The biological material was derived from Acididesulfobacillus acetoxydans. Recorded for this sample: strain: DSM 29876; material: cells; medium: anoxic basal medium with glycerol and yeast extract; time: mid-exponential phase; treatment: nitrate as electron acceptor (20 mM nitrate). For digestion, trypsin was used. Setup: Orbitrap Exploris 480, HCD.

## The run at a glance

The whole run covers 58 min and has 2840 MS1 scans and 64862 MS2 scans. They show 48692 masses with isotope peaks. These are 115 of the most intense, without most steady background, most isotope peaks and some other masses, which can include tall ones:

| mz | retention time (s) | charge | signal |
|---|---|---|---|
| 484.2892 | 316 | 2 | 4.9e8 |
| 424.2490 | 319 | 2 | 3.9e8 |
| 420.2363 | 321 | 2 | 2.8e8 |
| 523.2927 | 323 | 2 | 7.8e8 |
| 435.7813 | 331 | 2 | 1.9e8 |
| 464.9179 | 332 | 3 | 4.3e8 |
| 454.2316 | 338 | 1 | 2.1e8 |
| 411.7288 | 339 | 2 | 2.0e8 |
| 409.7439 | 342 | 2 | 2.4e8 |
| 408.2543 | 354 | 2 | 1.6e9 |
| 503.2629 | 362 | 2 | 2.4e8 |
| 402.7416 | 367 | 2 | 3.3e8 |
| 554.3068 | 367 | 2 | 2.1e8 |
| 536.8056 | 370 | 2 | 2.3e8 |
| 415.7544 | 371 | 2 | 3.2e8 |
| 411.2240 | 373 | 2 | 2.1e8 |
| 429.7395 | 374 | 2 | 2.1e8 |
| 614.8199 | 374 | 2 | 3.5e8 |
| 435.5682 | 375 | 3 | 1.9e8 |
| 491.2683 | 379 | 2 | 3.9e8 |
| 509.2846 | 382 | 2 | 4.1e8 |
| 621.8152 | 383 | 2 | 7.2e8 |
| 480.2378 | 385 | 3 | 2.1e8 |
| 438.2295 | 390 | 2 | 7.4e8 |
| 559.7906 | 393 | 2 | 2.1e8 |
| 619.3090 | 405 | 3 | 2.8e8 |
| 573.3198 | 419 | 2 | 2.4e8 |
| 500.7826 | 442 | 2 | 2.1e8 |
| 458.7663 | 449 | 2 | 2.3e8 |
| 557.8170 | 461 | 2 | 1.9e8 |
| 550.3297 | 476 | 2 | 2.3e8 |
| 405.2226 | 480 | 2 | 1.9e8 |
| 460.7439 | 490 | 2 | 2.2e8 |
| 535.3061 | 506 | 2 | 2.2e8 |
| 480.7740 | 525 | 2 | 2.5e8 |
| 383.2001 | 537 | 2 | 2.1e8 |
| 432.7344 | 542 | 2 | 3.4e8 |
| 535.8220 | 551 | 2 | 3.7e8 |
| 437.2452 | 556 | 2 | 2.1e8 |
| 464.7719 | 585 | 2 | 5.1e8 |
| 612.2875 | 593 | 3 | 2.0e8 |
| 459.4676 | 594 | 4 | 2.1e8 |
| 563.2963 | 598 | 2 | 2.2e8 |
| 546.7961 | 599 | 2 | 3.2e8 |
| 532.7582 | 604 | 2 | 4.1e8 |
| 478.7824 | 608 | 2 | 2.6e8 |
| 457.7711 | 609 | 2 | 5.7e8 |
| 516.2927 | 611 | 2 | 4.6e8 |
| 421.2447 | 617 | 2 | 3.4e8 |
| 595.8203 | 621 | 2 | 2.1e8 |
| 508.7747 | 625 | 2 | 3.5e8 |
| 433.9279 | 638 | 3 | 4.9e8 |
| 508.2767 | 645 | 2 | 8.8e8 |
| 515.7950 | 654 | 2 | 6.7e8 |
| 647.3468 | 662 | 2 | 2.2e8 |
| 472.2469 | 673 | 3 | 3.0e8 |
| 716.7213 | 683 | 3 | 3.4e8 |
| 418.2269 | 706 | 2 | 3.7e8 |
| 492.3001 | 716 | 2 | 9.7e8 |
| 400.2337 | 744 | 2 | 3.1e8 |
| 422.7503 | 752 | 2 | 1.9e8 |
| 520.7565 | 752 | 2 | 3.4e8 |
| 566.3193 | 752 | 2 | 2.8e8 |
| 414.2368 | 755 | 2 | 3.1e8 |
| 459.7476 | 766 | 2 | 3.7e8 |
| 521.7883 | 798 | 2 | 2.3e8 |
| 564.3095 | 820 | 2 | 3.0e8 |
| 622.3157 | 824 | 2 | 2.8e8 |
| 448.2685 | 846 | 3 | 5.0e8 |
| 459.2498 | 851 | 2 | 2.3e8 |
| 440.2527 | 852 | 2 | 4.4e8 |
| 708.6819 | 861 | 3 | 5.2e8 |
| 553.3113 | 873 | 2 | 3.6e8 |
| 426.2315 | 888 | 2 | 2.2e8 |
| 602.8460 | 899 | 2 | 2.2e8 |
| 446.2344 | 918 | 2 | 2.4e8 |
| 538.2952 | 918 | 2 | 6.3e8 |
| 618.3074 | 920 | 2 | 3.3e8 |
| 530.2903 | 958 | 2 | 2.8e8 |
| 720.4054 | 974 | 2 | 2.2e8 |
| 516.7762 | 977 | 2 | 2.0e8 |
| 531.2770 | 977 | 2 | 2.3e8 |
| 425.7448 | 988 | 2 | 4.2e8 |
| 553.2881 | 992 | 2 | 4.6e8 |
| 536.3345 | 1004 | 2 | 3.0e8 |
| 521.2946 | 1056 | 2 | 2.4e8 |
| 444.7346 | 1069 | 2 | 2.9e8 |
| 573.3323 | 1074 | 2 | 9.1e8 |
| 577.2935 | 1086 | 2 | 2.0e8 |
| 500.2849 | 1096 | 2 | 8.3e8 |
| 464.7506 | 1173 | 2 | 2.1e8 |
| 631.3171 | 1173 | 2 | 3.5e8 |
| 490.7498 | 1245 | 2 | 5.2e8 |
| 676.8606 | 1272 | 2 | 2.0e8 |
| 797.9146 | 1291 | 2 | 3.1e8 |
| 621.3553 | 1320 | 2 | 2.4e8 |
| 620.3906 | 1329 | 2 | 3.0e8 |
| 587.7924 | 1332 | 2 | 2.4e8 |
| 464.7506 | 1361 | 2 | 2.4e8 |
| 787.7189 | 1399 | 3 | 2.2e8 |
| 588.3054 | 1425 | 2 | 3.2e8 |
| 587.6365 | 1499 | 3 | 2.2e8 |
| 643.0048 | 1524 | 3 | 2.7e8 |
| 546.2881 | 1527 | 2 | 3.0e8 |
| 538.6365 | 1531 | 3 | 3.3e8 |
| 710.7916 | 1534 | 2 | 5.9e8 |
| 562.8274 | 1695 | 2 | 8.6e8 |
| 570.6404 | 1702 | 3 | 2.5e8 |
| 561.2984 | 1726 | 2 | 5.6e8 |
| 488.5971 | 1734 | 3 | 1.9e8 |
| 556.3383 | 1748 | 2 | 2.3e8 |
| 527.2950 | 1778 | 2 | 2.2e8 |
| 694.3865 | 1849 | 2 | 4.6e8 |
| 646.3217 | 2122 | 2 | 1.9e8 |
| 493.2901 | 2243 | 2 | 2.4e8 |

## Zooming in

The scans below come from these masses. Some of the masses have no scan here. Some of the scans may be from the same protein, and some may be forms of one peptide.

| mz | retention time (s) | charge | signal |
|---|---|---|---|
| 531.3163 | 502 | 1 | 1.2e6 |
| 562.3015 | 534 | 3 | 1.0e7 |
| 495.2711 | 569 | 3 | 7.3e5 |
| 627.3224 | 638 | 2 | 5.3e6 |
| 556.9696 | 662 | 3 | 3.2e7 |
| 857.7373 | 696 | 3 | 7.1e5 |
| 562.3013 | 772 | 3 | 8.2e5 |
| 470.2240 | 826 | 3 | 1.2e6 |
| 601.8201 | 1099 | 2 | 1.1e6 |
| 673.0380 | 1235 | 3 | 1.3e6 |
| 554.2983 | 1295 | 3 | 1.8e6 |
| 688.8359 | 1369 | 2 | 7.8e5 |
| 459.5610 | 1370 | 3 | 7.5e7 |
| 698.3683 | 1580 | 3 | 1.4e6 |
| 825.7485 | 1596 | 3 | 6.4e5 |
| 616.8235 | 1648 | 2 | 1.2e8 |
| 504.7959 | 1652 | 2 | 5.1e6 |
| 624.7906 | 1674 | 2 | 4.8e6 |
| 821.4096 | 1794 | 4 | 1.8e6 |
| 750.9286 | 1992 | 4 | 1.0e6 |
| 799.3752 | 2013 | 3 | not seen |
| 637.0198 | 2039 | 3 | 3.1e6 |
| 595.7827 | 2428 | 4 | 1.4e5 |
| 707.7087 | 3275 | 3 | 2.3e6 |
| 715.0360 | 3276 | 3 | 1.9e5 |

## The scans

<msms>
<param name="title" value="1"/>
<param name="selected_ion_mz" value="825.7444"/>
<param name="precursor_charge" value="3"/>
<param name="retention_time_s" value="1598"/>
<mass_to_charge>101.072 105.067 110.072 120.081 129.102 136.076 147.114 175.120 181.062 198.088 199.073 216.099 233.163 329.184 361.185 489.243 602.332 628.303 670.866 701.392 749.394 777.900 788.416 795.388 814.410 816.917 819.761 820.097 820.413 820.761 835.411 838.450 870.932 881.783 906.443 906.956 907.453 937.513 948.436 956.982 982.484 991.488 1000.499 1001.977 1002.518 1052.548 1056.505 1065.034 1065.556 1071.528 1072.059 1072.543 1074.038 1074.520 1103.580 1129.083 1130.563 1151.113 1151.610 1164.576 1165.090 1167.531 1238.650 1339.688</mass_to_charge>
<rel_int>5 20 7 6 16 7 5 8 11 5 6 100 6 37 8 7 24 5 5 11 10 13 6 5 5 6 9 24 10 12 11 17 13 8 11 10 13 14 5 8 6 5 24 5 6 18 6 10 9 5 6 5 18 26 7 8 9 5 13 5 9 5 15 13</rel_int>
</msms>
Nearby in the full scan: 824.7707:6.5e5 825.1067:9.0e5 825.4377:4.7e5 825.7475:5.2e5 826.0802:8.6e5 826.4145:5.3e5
Explained peaks:
- immonium Q, 101.072
- immonium H, 110.072
- immonium F, 120.081
- y1, 175.120
- b2-H2O, 198.088
- b2-NH3, 199.073
- b2, 216.099
- b3, 329.184
- y3, 361.185
- y4, 489.243
- y5, 602.332
- y6, 701.392
- y14^2, 777.900
- y15^2, 835.411
- y7, 838.450
- y16^2, 870.932
- y17^2, 906.443
- y8, 937.513
- y18^2, 956.982
- y19-H2O^2, 991.488
- y19^2, 1000.499
- y9, 1052.548
- y20-H2O^2, 1065.034
- y20^2, 1074.038
- y21^2, 1130.563
- y10, 1151.610
- y11, 1238.650
- y12, 1339.688
Best hit: SQIFSTAADSQTSVDVHVLQGER (very strong, 99%)

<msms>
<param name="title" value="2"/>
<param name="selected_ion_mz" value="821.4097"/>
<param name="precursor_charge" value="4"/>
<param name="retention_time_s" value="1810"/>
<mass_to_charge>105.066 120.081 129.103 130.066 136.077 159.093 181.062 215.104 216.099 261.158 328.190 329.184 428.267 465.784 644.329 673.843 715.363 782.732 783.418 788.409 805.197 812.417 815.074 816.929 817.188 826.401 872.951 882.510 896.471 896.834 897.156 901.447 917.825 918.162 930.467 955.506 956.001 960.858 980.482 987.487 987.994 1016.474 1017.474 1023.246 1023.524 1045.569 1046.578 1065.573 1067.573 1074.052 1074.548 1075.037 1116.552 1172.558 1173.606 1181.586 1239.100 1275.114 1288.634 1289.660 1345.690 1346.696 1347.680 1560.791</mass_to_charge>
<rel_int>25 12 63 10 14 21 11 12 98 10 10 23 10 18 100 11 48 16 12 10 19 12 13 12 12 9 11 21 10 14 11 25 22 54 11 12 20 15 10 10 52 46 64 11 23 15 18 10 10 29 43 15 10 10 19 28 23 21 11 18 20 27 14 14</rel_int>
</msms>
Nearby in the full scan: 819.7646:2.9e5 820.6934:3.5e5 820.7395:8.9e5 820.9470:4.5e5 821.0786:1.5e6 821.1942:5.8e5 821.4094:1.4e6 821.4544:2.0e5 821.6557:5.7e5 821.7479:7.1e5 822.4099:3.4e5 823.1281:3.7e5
Relative to scan 1, the neutral mass is about 807.40 Da heavier. The peaks in common include scan 1's b2 and b3. Moved by the same mass, divided by the ion's charge: that scan's y14^2 to 1181.586 (y21^2 here), y15^2 to 1239.100 (y22^2 here).
Explained peaks:
- immonium F, 120.081
- y1-H2O, 129.103
- immonium Y, 136.077
- b2, 216.099
- y2, 261.158
- b3, 329.184
- b8-H2O, 788.409
- y22^3, 826.401
- y15^2, 872.951
- y16^2, 930.467
- y18^2, 1023.524
- y19^2, 1074.052
- y19^2 13C, 1074.548
- y21^2, 1181.586
- y22^2, 1239.100
Best hit: SQIFSTAADSQTSVDVHVLQGEREMAAYNK (strong, 90%)
Probable co-eluting peptide: VDLVAREVYGADGVDWAPEAEAK (3+, m/z 820.74): b2 215.104, b3 328.190, y6 644.329, y7 715.363, b8 882.510, y8 901.447, y9 1016.474, b13 1345.690

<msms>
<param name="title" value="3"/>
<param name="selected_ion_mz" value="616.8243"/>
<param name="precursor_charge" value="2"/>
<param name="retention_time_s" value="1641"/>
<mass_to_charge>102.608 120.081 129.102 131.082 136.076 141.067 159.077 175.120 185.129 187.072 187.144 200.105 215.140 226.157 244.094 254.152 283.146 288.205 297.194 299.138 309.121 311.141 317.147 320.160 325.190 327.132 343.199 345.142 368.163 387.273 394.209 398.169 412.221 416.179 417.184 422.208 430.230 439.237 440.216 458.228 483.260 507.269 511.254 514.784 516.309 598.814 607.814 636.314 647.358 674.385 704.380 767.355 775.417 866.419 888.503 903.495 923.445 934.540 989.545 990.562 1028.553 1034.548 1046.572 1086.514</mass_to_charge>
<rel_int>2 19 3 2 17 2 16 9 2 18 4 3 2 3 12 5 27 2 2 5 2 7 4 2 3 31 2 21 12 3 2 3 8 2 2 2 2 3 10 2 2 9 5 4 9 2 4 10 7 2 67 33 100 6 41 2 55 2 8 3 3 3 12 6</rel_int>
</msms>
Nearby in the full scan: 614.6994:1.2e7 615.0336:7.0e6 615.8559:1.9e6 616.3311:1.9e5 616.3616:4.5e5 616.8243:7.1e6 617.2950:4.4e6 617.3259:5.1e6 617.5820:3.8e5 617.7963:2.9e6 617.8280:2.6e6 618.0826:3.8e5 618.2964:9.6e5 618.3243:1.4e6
Explained peaks:
- a2, 159.077
- y1, 175.120
- int. IA, 185.129
- b2, 187.072
- int. TI-CO, 187.144
- int. TI, 215.140
- b3, 244.094
- y2, 288.205
- a4, 317.147
- b4-H2O, 327.132
- int. AGTI, 343.199
- b4, 345.142
- y3, 387.273
- int. GMEV, 417.184
- a5, 430.230
- b5-H2O, 440.216
- b5, 458.228
- b6-H2O, 511.254
- y10-H2O^2, 514.784
- precursor-H2O^2, 607.814
- y5, 647.358
- y6, 704.380
- y7, 775.417
- y8, 888.503
- y9, 989.545
- y10-H2O, 1028.553
- y10, 1046.572
Best hit: DAGTIAGMEVLR (very strong, 99%)
Probable co-eluting peptide: FYGVMEGQFR (2+, m/z 617.29): b2 311.141, b3 368.163, y4 507.269, y5 636.314, y6 767.355, y7 866.419, y8 923.445, y9 1086.514

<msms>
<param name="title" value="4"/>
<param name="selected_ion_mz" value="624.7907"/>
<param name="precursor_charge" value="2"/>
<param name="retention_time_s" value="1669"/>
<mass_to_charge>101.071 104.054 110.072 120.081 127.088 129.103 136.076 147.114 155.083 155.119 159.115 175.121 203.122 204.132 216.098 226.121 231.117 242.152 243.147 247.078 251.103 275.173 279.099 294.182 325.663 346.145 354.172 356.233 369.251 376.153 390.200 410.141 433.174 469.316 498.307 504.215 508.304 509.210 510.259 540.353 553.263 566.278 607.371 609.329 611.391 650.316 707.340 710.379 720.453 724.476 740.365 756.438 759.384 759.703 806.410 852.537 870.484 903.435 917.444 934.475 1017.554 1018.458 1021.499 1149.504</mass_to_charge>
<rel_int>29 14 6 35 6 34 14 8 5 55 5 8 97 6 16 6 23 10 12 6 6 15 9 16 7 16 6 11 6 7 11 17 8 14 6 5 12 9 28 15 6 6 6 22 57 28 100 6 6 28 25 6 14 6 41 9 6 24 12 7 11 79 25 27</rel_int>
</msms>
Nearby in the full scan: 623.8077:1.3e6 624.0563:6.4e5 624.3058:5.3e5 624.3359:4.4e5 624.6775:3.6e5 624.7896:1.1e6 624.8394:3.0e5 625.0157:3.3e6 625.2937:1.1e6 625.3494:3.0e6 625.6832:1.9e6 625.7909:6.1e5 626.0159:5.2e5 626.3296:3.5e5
Explained peaks:
- immonium M, 104.054
- immonium F, 120.081
- y1-H2O, 129.103
- immonium Y, 136.076
- y1, 147.114
- a2, 203.122
- b2, 231.117
- y2, 294.182
- b3, 346.145
- int. MDY, 410.141
- b4, 509.210
- y4, 510.259
- y5, 609.329
- y6, 740.365
- y7, 903.435
- y8, 1018.458
- y9, 1149.504
Best hit: VMDYMVSEFK (very strong, 99%)
Probable co-eluting peptide: NKLLAALQSQVGPYDAGK (3+, m/z 625.02): b2 243.147, y3 275.173, b3 356.233, y4 390.200, b4 469.316, b5 540.353, y5 553.263, b6 611.391, y6 650.316, y7 707.340, b7 724.476, y8 806.410, b8 852.537, y9 934.475, y10 1021.499

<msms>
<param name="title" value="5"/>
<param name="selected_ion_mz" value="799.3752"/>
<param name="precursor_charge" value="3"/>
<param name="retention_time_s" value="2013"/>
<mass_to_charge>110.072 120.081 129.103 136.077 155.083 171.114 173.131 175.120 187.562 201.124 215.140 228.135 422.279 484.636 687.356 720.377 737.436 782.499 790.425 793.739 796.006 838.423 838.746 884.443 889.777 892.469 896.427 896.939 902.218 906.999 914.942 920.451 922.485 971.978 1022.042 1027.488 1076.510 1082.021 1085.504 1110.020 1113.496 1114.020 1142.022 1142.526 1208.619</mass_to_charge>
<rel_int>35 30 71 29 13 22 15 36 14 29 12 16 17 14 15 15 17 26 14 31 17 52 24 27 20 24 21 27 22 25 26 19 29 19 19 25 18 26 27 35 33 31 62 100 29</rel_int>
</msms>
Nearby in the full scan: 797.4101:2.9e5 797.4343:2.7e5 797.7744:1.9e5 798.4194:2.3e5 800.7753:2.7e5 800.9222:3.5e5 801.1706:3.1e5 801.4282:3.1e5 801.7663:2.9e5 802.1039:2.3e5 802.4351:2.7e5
Explained peaks:
- immonium F, 120.081
- y1-H2O, 129.103
- immonium Y, 136.077
- b2, 171.114
- b3, 228.135
- y3, 422.279
- y6, 737.436
- y14^2, 896.427
- y16^2, 1027.488
- b10-H2O, 1085.504
- y19-CH4SO^2, 1110.020
- y18^2, 1113.496
- y19^2, 1142.022
- y19^2 13C, 1142.526
Best hit: LGGDDFDQRVM(ox)DYMVSEFKK (weak, 50%); else LGGDDFDQRVMDYM(ox)VSEFKK (weak, 40%)
The peaks do not settle the modification site.

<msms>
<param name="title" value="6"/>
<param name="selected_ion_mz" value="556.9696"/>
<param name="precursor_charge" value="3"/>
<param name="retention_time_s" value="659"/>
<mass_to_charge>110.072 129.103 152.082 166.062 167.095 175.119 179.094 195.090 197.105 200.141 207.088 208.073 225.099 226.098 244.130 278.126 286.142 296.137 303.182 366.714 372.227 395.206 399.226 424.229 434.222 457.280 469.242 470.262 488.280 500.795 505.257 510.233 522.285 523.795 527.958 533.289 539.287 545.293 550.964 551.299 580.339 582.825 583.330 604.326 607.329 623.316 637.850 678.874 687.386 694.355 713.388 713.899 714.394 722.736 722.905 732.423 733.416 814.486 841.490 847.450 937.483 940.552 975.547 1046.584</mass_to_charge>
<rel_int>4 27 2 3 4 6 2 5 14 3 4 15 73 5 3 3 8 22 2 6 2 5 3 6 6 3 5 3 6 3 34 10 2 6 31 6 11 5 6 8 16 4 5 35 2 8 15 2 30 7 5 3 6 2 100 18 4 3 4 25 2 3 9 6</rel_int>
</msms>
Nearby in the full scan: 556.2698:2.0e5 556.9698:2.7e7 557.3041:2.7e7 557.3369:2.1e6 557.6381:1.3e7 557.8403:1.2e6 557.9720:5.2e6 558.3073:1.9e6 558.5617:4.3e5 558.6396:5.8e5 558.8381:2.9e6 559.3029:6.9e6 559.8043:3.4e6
Explained peaks:
- immonium H, 110.072
- y1, 175.119
- a2, 197.105
- int. AK, 200.141
- b2-H2O, 207.088
- b2, 225.099
- int. KD, 244.130
- b3-H2O, 278.126
- int. AVD, 286.142
- b3, 296.137
- y2, 303.182
- y6^2, 366.714
- int. KDK, 372.227
- b4, 395.206
- int. AVDL, 399.226
- y7^2, 424.229
- y3, 434.222
- b9^2, 469.242
- y8^2, 488.280
- y4, 505.257
- b5, 510.233
- y9^2, 523.795
- y14^3, 527.958
- b10^2, 533.289
- precursor-H2O^3, 550.964
- precursor-NH3^3, 551.299
- y10^2, 580.339
- b11^2, 582.825
- b11^2 13C, 583.330
- y5, 604.326
- b6, 623.316
- y11^2, 637.850
- y12-NH3^2, 678.874
- y12^2, 687.386
- b7, 694.355
- y13-H2O^2, 713.899
- y13-NH3^2, 714.394
- y13^2, 722.905
- y6, 732.423
- y7, 847.450
- b9, 937.483
- y8, 975.547
- y9, 1046.584
Best hit: SHAVDLAKDKVAMQR (very strong, 99%)

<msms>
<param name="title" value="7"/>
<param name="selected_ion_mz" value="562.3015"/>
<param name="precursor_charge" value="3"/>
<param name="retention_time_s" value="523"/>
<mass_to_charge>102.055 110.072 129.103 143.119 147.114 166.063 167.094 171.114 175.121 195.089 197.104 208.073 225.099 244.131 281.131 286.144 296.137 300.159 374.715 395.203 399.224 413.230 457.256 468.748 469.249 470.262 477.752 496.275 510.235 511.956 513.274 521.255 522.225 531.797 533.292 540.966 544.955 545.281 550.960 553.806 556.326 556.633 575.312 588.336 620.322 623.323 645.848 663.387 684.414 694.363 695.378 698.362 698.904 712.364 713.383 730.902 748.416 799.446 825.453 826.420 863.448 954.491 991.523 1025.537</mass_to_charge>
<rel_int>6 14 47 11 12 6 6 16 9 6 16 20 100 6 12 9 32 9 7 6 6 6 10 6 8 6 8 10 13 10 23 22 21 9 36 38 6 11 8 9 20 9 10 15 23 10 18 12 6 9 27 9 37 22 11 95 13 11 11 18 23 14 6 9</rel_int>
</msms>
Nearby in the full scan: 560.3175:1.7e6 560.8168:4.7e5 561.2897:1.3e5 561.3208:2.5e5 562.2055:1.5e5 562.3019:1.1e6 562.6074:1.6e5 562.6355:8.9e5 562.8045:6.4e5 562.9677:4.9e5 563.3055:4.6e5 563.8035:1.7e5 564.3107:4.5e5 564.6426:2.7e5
Compared with scan 6, the neutral mass is about 16.00 Da heavier. Recurring here: that scan's b3, b4, b5, b6, b7, b9^2, b10^2 and y1. Moved by the same mass, divided by the ion's charge: scan 6's y4 to 521.255, y5 to 620.322, y6 to 748.416, y6^2 to 374.715, y7 to 863.448.
Explained peaks:
- immonium H, 110.072
- y1, 175.121
- a2, 197.104
- b2, 225.099
- int. KD, 244.131
- int. AVD, 286.144
- b3, 296.137
- y6^2, 374.715
- b4, 395.203
- int. AVDL, 399.224
- y4-CH4SO, 457.256
- b9^2, 469.249
- y8^2, 496.275
- b5, 510.235
- y4, 521.255
- y9^2, 531.797
- b10^2, 533.292
- precursor-CH4SO^3, 540.966
- y5-CH4SO, 556.326
- precursor-NH3^3, 556.633
- y10^2, 588.336
- y5, 620.322
- b6, 623.323
- y11^2, 645.848
- y12-CH4SO^2, 663.387
- b7, 694.363
- y12^2, 695.378
- y13-CH4SO^2, 698.904
- y13^2, 730.902
- y6, 748.416
- y14^2, 799.446
- y7, 863.448
- y8, 991.523
Best hit: SHAVDLAKDKVAM(ox)QR (very strong, 99%)
Probable co-eluting peptide: VAEIHEGIEK (2+, m/z 562.80): y1 147.114, b2 171.114, b3 300.159, y5 575.312, y6 712.364, y7 825.453, y8 954.491, y9 1025.537

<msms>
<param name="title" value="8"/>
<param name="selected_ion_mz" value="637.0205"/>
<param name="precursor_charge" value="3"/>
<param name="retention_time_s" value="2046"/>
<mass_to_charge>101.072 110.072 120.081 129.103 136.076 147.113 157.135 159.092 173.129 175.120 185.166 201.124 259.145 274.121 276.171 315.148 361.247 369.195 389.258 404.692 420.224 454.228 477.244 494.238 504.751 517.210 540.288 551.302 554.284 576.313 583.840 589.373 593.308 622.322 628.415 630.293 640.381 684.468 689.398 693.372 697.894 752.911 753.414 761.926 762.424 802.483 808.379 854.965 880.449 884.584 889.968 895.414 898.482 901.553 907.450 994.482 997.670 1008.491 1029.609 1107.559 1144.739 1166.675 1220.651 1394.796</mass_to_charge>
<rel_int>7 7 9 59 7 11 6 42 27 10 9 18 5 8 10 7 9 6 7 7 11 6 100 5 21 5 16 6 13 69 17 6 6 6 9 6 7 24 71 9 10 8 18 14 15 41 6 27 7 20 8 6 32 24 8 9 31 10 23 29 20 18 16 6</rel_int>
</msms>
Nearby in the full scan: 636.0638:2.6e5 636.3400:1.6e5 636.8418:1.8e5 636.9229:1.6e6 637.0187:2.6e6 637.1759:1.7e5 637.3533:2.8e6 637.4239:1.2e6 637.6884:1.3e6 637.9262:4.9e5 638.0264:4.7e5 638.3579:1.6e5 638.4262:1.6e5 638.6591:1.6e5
Explained peaks:
- immonium Q, 101.072
- immonium H, 110.072
- immonium W, 159.092
- a2, 173.129
- y1, 175.120
- b2, 201.124
- y2-NH3, 259.145
- int. SW, 274.121
- y2, 276.171
- int. WQ, 315.148
- b3-H2O, 369.195
- y4, 420.224
- y5, 477.244
- int. QDIH, 494.238
- b8^2, 504.751
- int. SWQD, 517.210
- b9^2, 554.284
- y6, 576.313
- y11^2, 583.840
- b5, 630.293
- y12^2, 640.381
- y7, 689.398
- y13^2, 697.894
- y14-H2O^2, 752.911
- y14-NH3^2, 753.414
- y14^2, 761.926
- y14^2 13C, 762.424
- y8, 802.483
- y15^2, 854.965
- y16-NH3^2, 889.968
- y16^2, 898.482
- y9, 901.553
- b8, 1008.491
- y10, 1029.609
- b9, 1107.559
- y11, 1166.675
- b10, 1220.651
- y13, 1394.796
Best hit: LSWQDIHQVILVGGSTR (very strong, 99%)
Probable co-eluting peptide: KFLSLPIITLK (2+, m/z 636.92): y1 147.113, y3 361.247, b3 389.258, b5 589.373, y6 684.468, y8 884.584, y9 997.670, y10 1144.739

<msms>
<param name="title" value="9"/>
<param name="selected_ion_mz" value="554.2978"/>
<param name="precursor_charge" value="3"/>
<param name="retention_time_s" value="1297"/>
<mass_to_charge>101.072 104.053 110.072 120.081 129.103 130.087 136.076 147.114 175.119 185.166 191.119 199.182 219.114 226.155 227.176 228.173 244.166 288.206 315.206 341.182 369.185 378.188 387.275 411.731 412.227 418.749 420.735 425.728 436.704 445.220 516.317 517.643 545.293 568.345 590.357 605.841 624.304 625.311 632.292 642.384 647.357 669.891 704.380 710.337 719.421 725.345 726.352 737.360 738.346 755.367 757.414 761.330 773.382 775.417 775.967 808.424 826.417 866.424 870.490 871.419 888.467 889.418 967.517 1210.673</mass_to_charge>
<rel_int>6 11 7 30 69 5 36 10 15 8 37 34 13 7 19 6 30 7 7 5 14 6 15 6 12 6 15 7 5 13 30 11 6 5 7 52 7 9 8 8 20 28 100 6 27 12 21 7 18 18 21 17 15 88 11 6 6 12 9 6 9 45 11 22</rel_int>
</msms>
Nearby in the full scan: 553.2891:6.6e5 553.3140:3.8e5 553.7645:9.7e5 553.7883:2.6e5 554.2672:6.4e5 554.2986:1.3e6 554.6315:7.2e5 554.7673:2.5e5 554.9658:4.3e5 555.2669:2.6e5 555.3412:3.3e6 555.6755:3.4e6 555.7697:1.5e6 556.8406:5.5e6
Relative to scan 3, the neutral mass is about 428.24 Da heavier. Recurring here: scan 3's y1, y2, y3, y5, y6 and y7. Moved by the same mass: that scan's b4 to 773.382 (b8 here).
Explained peaks:
- a1, 101.072
- immonium M, 104.053
- y1, 175.119
- y2, 288.206
- b8-H2O^2, 378.188
- y3, 387.275
- y4, 516.317
- y5, 647.357
- y6, 704.380
- b8-H2O, 755.367
- b8, 773.382
- y7, 775.417
- y8-H2O, 870.490
Best hit: QATKDAGTIAGMEVLR (very strong, 99%)

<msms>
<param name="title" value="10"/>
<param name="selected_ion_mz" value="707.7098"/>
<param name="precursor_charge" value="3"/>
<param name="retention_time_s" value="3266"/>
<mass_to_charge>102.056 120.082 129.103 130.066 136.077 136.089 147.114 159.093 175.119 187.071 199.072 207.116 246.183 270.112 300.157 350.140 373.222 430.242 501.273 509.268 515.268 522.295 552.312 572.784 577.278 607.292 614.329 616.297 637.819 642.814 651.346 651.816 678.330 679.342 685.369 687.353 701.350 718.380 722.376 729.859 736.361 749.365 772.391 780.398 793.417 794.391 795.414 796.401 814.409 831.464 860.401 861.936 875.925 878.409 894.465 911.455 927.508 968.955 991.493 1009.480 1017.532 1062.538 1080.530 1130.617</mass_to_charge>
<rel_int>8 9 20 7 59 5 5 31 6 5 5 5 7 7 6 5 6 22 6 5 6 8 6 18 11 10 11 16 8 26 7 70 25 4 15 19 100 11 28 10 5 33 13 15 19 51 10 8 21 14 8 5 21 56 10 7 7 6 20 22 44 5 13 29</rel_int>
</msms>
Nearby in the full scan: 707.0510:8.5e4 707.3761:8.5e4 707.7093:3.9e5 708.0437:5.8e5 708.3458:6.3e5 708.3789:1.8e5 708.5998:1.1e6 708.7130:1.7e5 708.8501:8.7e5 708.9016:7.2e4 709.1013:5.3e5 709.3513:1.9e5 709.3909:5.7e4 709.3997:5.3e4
Explained peaks:
- immonium E, 102.056
- immonium F, 120.082
- y1, 175.119
- int. AD, 187.071
- y4-NH3^2, 207.116
- int. IAD, 300.157
- y3, 373.222
- y4, 430.242
- b9^2, 509.268
- y5, 577.278
- y6-CH4SO, 614.329
- y6, 678.330
- y7-CH4SO, 685.369
- b6-NH3, 701.350
- b6, 718.380
- y7, 749.365
- y8-CH4SO, 814.409
- b7, 831.464
- y8-H2O, 860.401
- y8, 878.409
- y9, 991.493
- b9, 1017.532
- b10, 1130.617
Best hit: AKFEELIADLIEATM(ox)GPTR (very strong, 99%)
Probable co-eluting peptide: AGGRIPENPHDSAVWYADTAAEFEVK (4+, m/z 708.35): y1 147.114, y2 246.183, y4 522.295, y6 722.376, y7 793.417, b8 795.414, y8 894.465, y10 1080.530

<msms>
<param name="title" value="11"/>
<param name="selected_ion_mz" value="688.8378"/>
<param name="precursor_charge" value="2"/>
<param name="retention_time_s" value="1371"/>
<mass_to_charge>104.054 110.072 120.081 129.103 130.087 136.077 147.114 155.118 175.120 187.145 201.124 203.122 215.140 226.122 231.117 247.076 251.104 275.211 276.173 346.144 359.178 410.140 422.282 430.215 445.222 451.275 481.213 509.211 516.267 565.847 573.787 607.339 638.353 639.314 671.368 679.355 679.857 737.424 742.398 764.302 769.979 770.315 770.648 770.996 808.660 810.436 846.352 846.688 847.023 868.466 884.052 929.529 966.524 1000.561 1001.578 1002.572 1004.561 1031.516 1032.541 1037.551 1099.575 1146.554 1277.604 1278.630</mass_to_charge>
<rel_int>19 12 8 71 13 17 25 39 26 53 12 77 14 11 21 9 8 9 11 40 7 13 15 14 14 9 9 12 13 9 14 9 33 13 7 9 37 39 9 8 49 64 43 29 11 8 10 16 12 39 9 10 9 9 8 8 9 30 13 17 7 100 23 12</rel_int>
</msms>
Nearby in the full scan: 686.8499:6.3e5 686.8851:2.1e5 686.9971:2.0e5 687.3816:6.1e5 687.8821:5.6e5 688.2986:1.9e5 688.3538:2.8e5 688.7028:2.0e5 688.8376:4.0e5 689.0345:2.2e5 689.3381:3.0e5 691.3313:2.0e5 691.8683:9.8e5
Relative to scan 4, this peptide measures about 128.09 Da heavier. Shared peaks include scan 4's b2, b3, b4 and y1. Moved by the same mass: that scan's y2 to 422.282 (y3 here), y4 to 638.353 (y5 here), y5 to 737.424 (y6 here), y6 to 868.466 (y7 here), y7 to 1031.516 (y8 here).
Explained peaks:
- immonium M, 104.054
- immonium F, 120.081
- y1-H2O, 129.103
- y1-NH3, 130.087
- immonium Y, 136.077
- y1, 147.114
- a2, 203.122
- b2, 231.117
- int. MD, 247.076
- y2, 275.211
- int. FK, 276.173
- b3, 346.144
- int. MDY, 410.140
- y3, 422.282
- a4, 481.213
- b4, 509.211
- y8^2, 516.267
- y9^2, 573.787
- y5, 638.353
- y10^2, 639.314
- y6, 737.424
- y7, 868.466
- y8, 1031.516
- y9, 1146.554
- y10, 1277.604
Best hit: VMDYMVSEFKK (very strong, 99%)

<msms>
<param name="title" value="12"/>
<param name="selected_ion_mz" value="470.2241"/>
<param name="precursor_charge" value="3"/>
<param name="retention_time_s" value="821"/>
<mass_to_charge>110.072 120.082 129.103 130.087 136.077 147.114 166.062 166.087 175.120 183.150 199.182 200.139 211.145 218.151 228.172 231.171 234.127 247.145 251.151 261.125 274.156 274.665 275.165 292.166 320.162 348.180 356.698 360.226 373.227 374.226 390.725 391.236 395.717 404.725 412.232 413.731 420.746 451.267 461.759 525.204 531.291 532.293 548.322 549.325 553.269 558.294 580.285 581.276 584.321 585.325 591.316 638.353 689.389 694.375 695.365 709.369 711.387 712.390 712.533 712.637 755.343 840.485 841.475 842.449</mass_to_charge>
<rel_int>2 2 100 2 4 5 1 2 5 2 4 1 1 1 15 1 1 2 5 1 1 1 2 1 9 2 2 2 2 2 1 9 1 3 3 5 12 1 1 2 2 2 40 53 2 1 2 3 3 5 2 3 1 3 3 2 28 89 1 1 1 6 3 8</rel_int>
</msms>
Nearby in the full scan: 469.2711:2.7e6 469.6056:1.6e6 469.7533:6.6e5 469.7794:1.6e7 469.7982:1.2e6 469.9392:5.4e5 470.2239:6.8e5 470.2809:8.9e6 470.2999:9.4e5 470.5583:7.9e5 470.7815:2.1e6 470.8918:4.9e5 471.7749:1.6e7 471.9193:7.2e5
Explained peaks:
- immonium F, 120.082
- y1-H2O, 129.103
- y1-NH3, 130.087
- immonium Y, 136.077
- y1, 147.114
- b4, 525.204
- y5, 638.353
Best hit: VM(ox)DYM(ox)VSEFKK (strong, 90%)
Probable co-eluting peptide: VKYPYIR (2+, m/z 469.78): y1 175.120, b2 228.172, b3 391.236, y3 451.267, y4 548.322, y5 711.387

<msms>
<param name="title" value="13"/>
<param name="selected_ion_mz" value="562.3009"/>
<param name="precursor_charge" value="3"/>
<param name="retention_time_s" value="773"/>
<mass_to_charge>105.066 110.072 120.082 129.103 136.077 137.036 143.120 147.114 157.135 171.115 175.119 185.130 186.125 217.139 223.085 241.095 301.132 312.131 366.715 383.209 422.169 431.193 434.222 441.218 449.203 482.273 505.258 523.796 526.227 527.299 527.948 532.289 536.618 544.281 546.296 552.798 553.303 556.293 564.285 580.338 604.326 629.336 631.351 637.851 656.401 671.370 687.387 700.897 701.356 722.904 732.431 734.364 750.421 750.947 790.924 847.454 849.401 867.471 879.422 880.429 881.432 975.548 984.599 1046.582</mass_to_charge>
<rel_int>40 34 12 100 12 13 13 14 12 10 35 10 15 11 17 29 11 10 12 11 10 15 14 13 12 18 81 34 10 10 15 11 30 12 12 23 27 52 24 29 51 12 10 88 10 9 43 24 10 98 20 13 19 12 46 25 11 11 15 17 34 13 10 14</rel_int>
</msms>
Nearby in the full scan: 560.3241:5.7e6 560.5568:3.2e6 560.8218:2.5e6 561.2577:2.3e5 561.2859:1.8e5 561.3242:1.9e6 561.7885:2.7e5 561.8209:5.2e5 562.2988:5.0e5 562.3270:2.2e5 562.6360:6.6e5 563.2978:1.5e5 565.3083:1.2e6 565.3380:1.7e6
Relative to scan 6, this peptide measures about 15.99 Da heavier. Shared peaks include scan 6's y7, y8, y9, y9^2, y10^2, y11^2, y12^2 and y13^2. Moved by the same mass: that scan's b2 to 241.095, b3 to 312.131, b5 to 526.227.
Explained peaks:
- immonium H, 110.072
- int. AV-CO, 143.120
- int. LA-CO, 157.135
- int. AV, 171.115
- y1, 175.119
- int. LA, 185.130
- b2-H2O, 223.085
- b2, 241.095
- b3, 312.131
- y6^2, 366.715
- y3, 434.222
- y13^3, 482.273
- y4, 505.258
- y9^2, 523.796
- b5, 526.227
- b10-H2O^2, 532.289
- precursor-H2O^3, 556.293
- y10^2, 580.338
- y5, 604.326
- y11-NH3^2, 629.336
- y11^2, 637.851
- y12^2, 687.387
- y13^2, 722.904
- y6, 732.431
- y14-NH3^2, 790.924
- y7, 847.454
- y8, 975.548
- y9, 1046.582
Best hit: SH(ox)AVDLAKDKVAMQR (moderate, 75%); else something unlisted (very weak, 25%)

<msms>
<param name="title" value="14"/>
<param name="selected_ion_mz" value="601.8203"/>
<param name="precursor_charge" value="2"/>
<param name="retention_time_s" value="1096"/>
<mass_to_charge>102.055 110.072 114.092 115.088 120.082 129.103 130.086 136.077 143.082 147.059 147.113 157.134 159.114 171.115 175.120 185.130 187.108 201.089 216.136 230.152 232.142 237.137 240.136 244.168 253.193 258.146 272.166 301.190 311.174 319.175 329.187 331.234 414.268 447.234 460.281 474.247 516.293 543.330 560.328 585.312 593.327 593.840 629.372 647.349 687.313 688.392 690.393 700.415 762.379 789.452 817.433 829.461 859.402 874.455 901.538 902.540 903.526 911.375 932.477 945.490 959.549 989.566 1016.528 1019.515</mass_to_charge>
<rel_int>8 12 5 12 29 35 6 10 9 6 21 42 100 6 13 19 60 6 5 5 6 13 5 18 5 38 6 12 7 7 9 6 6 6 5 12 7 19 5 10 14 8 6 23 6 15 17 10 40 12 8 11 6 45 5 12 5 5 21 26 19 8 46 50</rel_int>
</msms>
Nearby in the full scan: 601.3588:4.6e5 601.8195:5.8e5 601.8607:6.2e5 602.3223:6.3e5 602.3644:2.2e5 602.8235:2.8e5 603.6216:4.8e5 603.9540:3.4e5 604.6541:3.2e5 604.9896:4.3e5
Explained peaks:
- immonium E, 102.055
- y1-H2O, 129.103
- y1-NH3, 130.086
- y1, 147.113
- a2, 159.114
- b2, 187.108
- a3, 230.152
- b3-H2O, 240.136
- b3, 258.146
- a4, 301.190
- b4-H2O, 311.174
- b4, 329.187
- y3, 331.234
- y4, 460.281
- y6, 688.392
- y7, 817.433
- y8, 874.455
- y9, 945.490
- y10, 1016.528
Best hit: SVAAGEDLEAIK (very strong, 99%)

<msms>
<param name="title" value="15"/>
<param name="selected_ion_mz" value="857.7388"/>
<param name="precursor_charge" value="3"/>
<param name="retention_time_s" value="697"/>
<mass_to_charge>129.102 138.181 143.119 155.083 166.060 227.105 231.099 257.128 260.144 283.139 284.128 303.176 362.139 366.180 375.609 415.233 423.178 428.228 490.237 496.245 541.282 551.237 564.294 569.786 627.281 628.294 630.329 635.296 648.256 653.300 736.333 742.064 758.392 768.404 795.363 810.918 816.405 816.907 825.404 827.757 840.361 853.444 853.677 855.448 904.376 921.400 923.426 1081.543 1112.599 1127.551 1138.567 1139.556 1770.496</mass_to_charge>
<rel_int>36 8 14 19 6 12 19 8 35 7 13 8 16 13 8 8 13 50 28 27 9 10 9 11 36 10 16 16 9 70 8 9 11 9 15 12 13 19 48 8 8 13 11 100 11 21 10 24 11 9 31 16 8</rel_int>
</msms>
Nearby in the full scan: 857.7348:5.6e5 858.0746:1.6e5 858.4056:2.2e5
Explained peaks:
- int. GAQ, 257.128
- int. GQP, 283.139
- int. GPE, 284.128
- y2, 303.176
- b3, 423.178
- y9^2, 428.228
- y11^2, 541.282
- b4, 551.237
- y12^2, 569.786
- y6, 630.329
- y8, 758.392
- y19-H2O^2, 816.405
- y19-NH3^2, 816.907
- y19^2, 825.404
- y9, 855.448
- b8-NH3, 904.376
- b8, 921.400
- y11, 1081.543
- y12, 1138.567
Best hit: MYQQQGGQPGAGTGAGPEPGAGAQAQR with an M+1 precursor (strong, 90%)

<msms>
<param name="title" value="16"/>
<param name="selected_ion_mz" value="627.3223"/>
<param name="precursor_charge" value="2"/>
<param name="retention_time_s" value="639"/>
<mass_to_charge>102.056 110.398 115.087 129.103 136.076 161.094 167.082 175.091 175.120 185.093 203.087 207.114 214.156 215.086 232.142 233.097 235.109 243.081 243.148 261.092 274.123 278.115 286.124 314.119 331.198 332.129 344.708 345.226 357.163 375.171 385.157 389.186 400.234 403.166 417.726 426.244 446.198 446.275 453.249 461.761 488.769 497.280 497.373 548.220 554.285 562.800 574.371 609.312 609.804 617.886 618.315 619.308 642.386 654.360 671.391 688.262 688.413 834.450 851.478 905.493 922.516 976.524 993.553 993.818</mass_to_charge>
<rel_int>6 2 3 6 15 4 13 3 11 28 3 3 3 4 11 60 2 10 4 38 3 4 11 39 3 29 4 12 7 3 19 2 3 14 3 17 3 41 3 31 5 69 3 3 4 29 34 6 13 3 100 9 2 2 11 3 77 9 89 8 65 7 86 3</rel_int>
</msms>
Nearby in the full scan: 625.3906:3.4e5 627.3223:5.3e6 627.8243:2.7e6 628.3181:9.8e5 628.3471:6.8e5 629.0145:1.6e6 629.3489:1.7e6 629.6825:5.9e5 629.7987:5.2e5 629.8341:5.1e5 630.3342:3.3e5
Explained peaks:
- a1, 102.056
- immonium Y, 136.076
- int. MA-CO, 175.091
- y1, 175.120
- int. MA, 203.087
- int. AY-CO, 207.114
- y2, 232.142
- a2, 233.097
- int. AY, 235.109
- b2-H2O, 243.081
- int. NK, 243.148
- b2, 261.092
- int. MAA, 274.123
- int. YN, 278.115
- b3-H2O, 314.119
- b3, 332.129
- y6^2, 344.708
- y3, 345.226
- a4, 375.171
- b4-H2O, 385.157
- b4, 403.166
- y7-NH3^2, 417.726
- y7^2, 426.244
- y4, 446.275
- y8-NH3^2, 453.249
- y8^2, 461.761
- y9-NH3^2, 488.769
- y9^2, 497.280
- b5-H2O, 548.220
- y10-NH3^2, 554.285
- y10^2, 562.800
- y5, 574.371
- precursor-H2O^2, 618.315
- y6-NH3, 671.391
- y6, 688.413
- y7-NH3, 834.450
- y7, 851.478
- y8-NH3, 905.493
- y8, 922.516
- y9-NH3, 976.524
- y9, 993.553
Best hit: EMAAYNKTLGR (very strong, 99%)

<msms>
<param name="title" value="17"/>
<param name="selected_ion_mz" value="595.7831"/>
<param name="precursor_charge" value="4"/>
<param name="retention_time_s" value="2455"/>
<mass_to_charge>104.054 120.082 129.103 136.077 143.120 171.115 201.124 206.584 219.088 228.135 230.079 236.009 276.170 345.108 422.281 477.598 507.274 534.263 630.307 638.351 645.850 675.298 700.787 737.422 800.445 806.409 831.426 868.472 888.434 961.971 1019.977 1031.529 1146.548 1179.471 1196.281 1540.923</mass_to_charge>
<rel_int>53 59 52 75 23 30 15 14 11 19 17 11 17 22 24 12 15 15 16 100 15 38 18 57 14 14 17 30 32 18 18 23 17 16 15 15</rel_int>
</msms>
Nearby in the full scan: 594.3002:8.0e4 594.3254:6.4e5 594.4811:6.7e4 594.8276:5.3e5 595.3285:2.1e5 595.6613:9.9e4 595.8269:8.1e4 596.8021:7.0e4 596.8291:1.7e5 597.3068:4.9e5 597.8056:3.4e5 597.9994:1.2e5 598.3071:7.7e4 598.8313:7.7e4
Against scan 11, this peptide measures about 1003.44 Da heavier. Shared peaks include scan 11's y3, y5, y6, y7, y8 and y9.
Explained peaks:
- immonium M, 104.054
- immonium F, 120.082
- y1-H2O, 129.103
- immonium Y, 136.077
- a2, 143.120
- b2, 171.115
- b3, 228.135
- int. GGD, 230.079
- int. FK, 276.170
- int. GGDD, 345.108
- y3, 422.281
- y10-H2O^2, 630.307
- y5, 638.351
- b12^2, 675.298
- y6, 737.422
- y7, 868.472
- y14^2, 888.434
- y15^2, 961.971
- y8, 1031.529
- y9, 1146.548
Best hit: LGGDDFDQRVMDYMVSEFKK (very strong, 99%)

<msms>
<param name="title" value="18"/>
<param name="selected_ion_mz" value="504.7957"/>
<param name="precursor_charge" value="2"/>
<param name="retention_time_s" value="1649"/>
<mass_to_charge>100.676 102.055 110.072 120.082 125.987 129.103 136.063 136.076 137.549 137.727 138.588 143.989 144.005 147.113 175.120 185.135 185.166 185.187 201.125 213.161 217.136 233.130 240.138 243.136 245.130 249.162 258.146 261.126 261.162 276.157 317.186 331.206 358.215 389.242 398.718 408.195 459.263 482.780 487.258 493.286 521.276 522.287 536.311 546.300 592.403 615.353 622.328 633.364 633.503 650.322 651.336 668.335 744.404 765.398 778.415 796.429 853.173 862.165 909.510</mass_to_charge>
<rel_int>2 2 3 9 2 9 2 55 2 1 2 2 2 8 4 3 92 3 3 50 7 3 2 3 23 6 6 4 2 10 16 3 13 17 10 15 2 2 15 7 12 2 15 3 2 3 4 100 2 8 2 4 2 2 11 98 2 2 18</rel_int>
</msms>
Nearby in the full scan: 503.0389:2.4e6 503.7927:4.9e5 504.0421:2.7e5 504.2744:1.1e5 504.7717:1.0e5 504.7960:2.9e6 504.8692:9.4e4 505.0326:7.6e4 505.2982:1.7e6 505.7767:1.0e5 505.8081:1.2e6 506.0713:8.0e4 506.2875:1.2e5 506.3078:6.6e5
Explained peaks:
- immonium E, 102.055
- immonium F, 120.082
- y1-H2O, 129.103
- immonium Y, 136.076
- y1, 147.113
- a2, 185.166
- b2, 213.161
- int. PF-CO, 217.136
- int. YP-CO, 233.130
- int. IE, 243.136
- int. PF, 245.130
- y2-H2O, 258.146
- int. YP, 261.126
- int. FI, 261.162
- y2, 276.157
- y5^2, 317.186
- b3-H2O, 358.215
- y3, 389.242
- y6^2, 398.718
- int. YPF, 408.195
- int. PFIE, 487.258
- int. LYPF, 521.276
- y4, 536.311
- y5-H2O, 615.353
- y5, 633.364
- y6-H2O, 778.415
- y6, 796.429
- y7, 909.510
Best hit: VLYPFIEK (very strong, 99%)

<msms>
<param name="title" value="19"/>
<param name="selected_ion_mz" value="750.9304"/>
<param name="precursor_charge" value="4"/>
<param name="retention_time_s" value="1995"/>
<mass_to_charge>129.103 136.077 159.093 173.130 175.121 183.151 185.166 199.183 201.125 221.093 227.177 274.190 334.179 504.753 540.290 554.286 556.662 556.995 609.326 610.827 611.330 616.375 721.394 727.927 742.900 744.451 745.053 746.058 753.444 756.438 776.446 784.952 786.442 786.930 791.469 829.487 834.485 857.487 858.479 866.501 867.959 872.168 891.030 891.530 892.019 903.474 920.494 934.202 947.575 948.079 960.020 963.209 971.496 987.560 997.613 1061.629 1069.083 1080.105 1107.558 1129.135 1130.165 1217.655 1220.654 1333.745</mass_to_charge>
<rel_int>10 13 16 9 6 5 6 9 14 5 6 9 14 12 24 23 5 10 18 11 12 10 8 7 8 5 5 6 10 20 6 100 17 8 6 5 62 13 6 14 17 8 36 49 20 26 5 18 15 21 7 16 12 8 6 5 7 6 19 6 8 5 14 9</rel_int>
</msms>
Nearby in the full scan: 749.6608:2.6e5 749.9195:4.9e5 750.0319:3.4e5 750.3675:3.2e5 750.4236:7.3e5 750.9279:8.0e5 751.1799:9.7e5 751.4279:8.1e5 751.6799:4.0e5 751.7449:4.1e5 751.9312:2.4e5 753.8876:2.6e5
Relative to scan 8, the neutral mass is about 1091.65 Da heavier. The peaks in common include scan 8's b2, b8^2, b9, b9^2 and b10.
Explained peaks:
- y1-H2O, 129.103
- immonium W, 159.093
- a2, 173.130
- int. IL-CO, 199.183
- b2, 201.125
- int. IL, 227.177
- b8^2, 504.753
- b9^2, 554.286
- y16^3, 556.662
- y16^3 13C, 556.995
- b10^2, 610.827
- b10^2 13C, 611.330
- y5, 616.375
- y13^2, 727.927
- y6, 744.451
- y21^3, 753.444
- y14^2, 756.438
- y15-NH3^2, 776.446
- y15^2, 784.952
- y23^3, 829.487
- y16^2, 834.485
- b16^2, 867.959
- y24^3, 872.168
- y17^2, 891.030
- y17^2 13C, 891.530
- y25^3, 934.202
- y18^2, 947.575
- y18^2 13C, 948.079
- y26^3, 963.209
- b9, 1107.558
- b21^2, 1129.135
- b10, 1220.654
- b11, 1333.745
Best hit: LSWQDIHQVILVGGSTRVPAVQEAIRK (very strong, 99%)

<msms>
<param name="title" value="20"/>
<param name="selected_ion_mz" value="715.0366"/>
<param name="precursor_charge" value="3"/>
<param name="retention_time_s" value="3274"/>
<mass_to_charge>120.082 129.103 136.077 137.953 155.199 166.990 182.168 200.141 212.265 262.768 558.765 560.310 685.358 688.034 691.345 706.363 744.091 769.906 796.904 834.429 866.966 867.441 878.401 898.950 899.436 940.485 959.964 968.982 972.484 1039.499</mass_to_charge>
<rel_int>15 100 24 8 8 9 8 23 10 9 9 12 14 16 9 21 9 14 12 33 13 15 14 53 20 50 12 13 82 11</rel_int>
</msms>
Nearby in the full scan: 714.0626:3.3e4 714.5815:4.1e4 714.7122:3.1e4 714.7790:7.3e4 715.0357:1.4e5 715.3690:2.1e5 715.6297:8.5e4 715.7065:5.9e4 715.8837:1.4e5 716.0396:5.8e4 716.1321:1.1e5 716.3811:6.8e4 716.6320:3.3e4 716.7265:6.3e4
Explained peaks:
- immonium F, 120.082
- b2, 200.141
- y14^2, 769.906
- y15^2, 834.429
- y16^2, 898.950
- y17-CH4SO^2, 940.485
- y17^2, 972.484
Best hit: AKFEELIADLIEATM(ox)GPTR with a sodium ion in place of a proton (+21.982 Da); the site is not settled (weak, 40%); else something unlisted (weak, 60%)

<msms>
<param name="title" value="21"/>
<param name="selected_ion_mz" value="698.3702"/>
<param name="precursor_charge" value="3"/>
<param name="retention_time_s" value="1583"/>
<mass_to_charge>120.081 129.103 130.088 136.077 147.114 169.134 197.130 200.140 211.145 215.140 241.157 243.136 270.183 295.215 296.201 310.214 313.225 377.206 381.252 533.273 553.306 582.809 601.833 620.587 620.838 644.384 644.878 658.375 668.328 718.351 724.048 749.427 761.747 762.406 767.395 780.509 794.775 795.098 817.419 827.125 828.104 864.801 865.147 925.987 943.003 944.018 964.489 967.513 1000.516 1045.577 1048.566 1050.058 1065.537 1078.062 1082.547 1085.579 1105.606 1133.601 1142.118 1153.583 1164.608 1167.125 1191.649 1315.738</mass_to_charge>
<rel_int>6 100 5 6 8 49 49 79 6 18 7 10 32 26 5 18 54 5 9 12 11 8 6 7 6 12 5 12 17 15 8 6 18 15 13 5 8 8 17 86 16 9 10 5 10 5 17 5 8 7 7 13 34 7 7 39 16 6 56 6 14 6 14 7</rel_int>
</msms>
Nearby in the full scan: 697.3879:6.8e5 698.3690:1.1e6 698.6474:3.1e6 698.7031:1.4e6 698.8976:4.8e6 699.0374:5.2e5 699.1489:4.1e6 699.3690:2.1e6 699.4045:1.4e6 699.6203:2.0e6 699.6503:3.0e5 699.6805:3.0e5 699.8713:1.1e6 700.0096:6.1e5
Explained peaks:
- y1-H2O, 129.103
- y1-NH3, 130.088
- immonium Y, 136.077
- y1, 147.114
- a2, 215.140
- b2, 243.136
- y3, 377.206
- y5, 668.328
- y6, 767.395
- y16^2, 925.987
- y8, 967.513
- y9, 1082.547
- y10, 1153.583
Best hit: ELIDVKNQADSLVYQTEK (strong, 90%)
Probable co-eluting peptide: AKIPVIAVDRPAEGPIVTFVGRDNEK (4+, m/z 698.65): b2 200.140, b3 313.225, y6 718.351, y7 817.419, y8 964.489, y9 1065.537, y10 1164.608

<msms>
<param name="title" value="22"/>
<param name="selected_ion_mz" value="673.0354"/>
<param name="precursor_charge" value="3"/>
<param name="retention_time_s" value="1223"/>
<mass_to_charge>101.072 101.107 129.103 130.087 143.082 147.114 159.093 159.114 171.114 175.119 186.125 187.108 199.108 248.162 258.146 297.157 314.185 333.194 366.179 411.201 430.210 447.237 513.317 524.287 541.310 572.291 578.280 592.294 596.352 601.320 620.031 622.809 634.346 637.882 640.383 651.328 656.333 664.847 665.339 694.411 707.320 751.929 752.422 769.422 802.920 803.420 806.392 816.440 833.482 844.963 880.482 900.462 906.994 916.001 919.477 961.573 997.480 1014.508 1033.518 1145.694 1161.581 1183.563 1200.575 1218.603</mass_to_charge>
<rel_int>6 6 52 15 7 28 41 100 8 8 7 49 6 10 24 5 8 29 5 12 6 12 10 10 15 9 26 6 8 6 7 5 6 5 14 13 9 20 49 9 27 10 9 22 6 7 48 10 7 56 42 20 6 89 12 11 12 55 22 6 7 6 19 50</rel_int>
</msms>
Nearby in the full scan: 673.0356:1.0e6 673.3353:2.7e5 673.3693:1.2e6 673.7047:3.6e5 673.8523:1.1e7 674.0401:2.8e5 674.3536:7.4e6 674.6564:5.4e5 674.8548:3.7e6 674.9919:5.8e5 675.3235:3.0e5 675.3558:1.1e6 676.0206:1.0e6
Against scan 14, this peptide measures about 814.46 Da heavier. Recurring here: that scan's b2, b3 and y1. Shifted by that mass: that scan's y3 to 1145.694 (y11 here).
Explained peaks:
- immonium K, 101.107
- y1-H2O, 129.103
- y1-NH3, 130.087
- y1, 147.114
- a2, 159.114
- b2, 187.108
- y2, 248.162
- b3, 258.146
- y6, 634.346
- y13^2, 694.411
- y14^2, 751.929
- y8, 833.482
- y16^2, 844.963
- y17^2, 880.482
- y18-H2O^2, 906.994
- y18^2, 916.001
- y9, 961.573
- y11, 1145.694
Best hit: SVAAGEDLEAIKAKSEAVTK (very strong, 99%)
Probable co-eluting peptide: KGQNIVEMNWK (2+, m/z 673.85): b2 186.125, b3 314.185, y2 333.194, y3 447.237, b5 541.310, y4 578.280, b6 640.383, y5 707.320, b7 769.422, y6 806.392, b8 900.462, y7 919.477, b9 1014.508, y8 1033.518, y9 1161.581, y10 1218.603

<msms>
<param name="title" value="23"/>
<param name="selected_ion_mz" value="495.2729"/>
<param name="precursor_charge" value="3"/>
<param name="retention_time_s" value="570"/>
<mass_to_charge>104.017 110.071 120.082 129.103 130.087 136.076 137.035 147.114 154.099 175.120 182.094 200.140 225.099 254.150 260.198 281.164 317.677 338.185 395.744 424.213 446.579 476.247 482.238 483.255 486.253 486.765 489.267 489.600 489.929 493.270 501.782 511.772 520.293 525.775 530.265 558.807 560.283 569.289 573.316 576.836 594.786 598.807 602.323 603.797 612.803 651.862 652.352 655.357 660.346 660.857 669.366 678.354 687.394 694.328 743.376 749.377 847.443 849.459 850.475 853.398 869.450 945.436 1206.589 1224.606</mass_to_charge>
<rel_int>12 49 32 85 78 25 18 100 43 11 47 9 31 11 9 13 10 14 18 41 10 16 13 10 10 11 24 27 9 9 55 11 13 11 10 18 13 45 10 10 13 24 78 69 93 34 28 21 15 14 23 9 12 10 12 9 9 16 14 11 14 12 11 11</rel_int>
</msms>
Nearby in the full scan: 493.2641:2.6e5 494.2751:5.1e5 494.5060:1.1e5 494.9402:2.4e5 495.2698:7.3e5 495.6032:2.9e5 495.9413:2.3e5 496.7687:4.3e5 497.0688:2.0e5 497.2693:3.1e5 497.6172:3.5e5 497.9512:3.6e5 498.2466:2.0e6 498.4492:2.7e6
Explained peaks: no ion series assigned
Best hit: no reliable match

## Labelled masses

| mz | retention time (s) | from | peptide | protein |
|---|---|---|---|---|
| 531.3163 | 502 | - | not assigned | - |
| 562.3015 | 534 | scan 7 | SHAVDLAKDKVAM(ox)QR | dnaK |
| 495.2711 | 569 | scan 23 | not assigned | - |
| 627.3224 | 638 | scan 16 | EMAAYNKTLGR | dnaK |
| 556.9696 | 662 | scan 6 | SHAVDLAKDKVAMQR | dnaK |
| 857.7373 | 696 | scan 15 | MYQQQGGQPGAGTGAGPEPGAGAQAQR with an M+1 precursor | dnaK |
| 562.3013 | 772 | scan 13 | SH(ox)AVDLAKDKVAMQR (uncertain) | dnaK, if the peptide is right |
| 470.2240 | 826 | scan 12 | VM(ox)DYM(ox)VSEFKK | dnaK |
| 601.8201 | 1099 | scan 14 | SVAAGEDLEAIK | dnaK |
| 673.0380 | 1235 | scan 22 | SVAAGEDLEAIKAKSEAVTK | dnaK |
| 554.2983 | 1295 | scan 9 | QATKDAGTIAGMEVLR | dnaK |
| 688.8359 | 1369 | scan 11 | VMDYMVSEFKK | dnaK |
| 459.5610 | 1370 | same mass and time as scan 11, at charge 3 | VMDYMVSEFKK | dnaK |
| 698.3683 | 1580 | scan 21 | ELIDVKNQADSLVYQTEK | dnaK |
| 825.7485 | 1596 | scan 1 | SQIFSTAADSQTSVDVHVLQGER | dnaK |
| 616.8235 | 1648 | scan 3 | DAGTIAGMEVLR | dnaK |
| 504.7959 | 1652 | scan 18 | VLYPFIEK | dnaK |
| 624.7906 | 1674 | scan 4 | VMDYMVSEFK | dnaK |
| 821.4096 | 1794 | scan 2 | SQIFSTAADSQTSVDVHVLQGEREMAAYNK | dnaK |
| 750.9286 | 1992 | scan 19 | LSWQDIHQVILVGGSTRVPAVQEAIRK | dnaK |
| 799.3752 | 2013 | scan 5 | LGGDDFDQRVM(ox)DYMVSEFKK (site uncertain) | dnaK |
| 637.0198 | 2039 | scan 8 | LSWQDIHQVILVGGSTR | dnaK |
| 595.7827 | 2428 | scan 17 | LGGDDFDQRVMDYMVSEFKK | dnaK |
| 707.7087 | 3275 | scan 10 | AKFEELIADLIEATM(ox)GPTR | dnaK |
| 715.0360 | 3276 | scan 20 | AKFEELIADLIEATM(ox)GPTR with a sodium ion in place of a proton (+21.982 Da) (unlocalised) (only a guess) | dnaK, if the peptide is right |

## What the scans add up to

- Scans 1, 2, 3, 4, 5, 6, 7, 8, 9, 10, 11, 12, 14, 15, 16, 17, 18, 19, 21 and 22: 17 peptides of Chaperone protein DnaK (dnaK, A0A8S0WDN3). These scans cover residues 128-143, 198-232, 274-292, 300-326, 394-427, 502-519 and 545-599 of its 615 residues. Scans 13 and 20 may belong here too.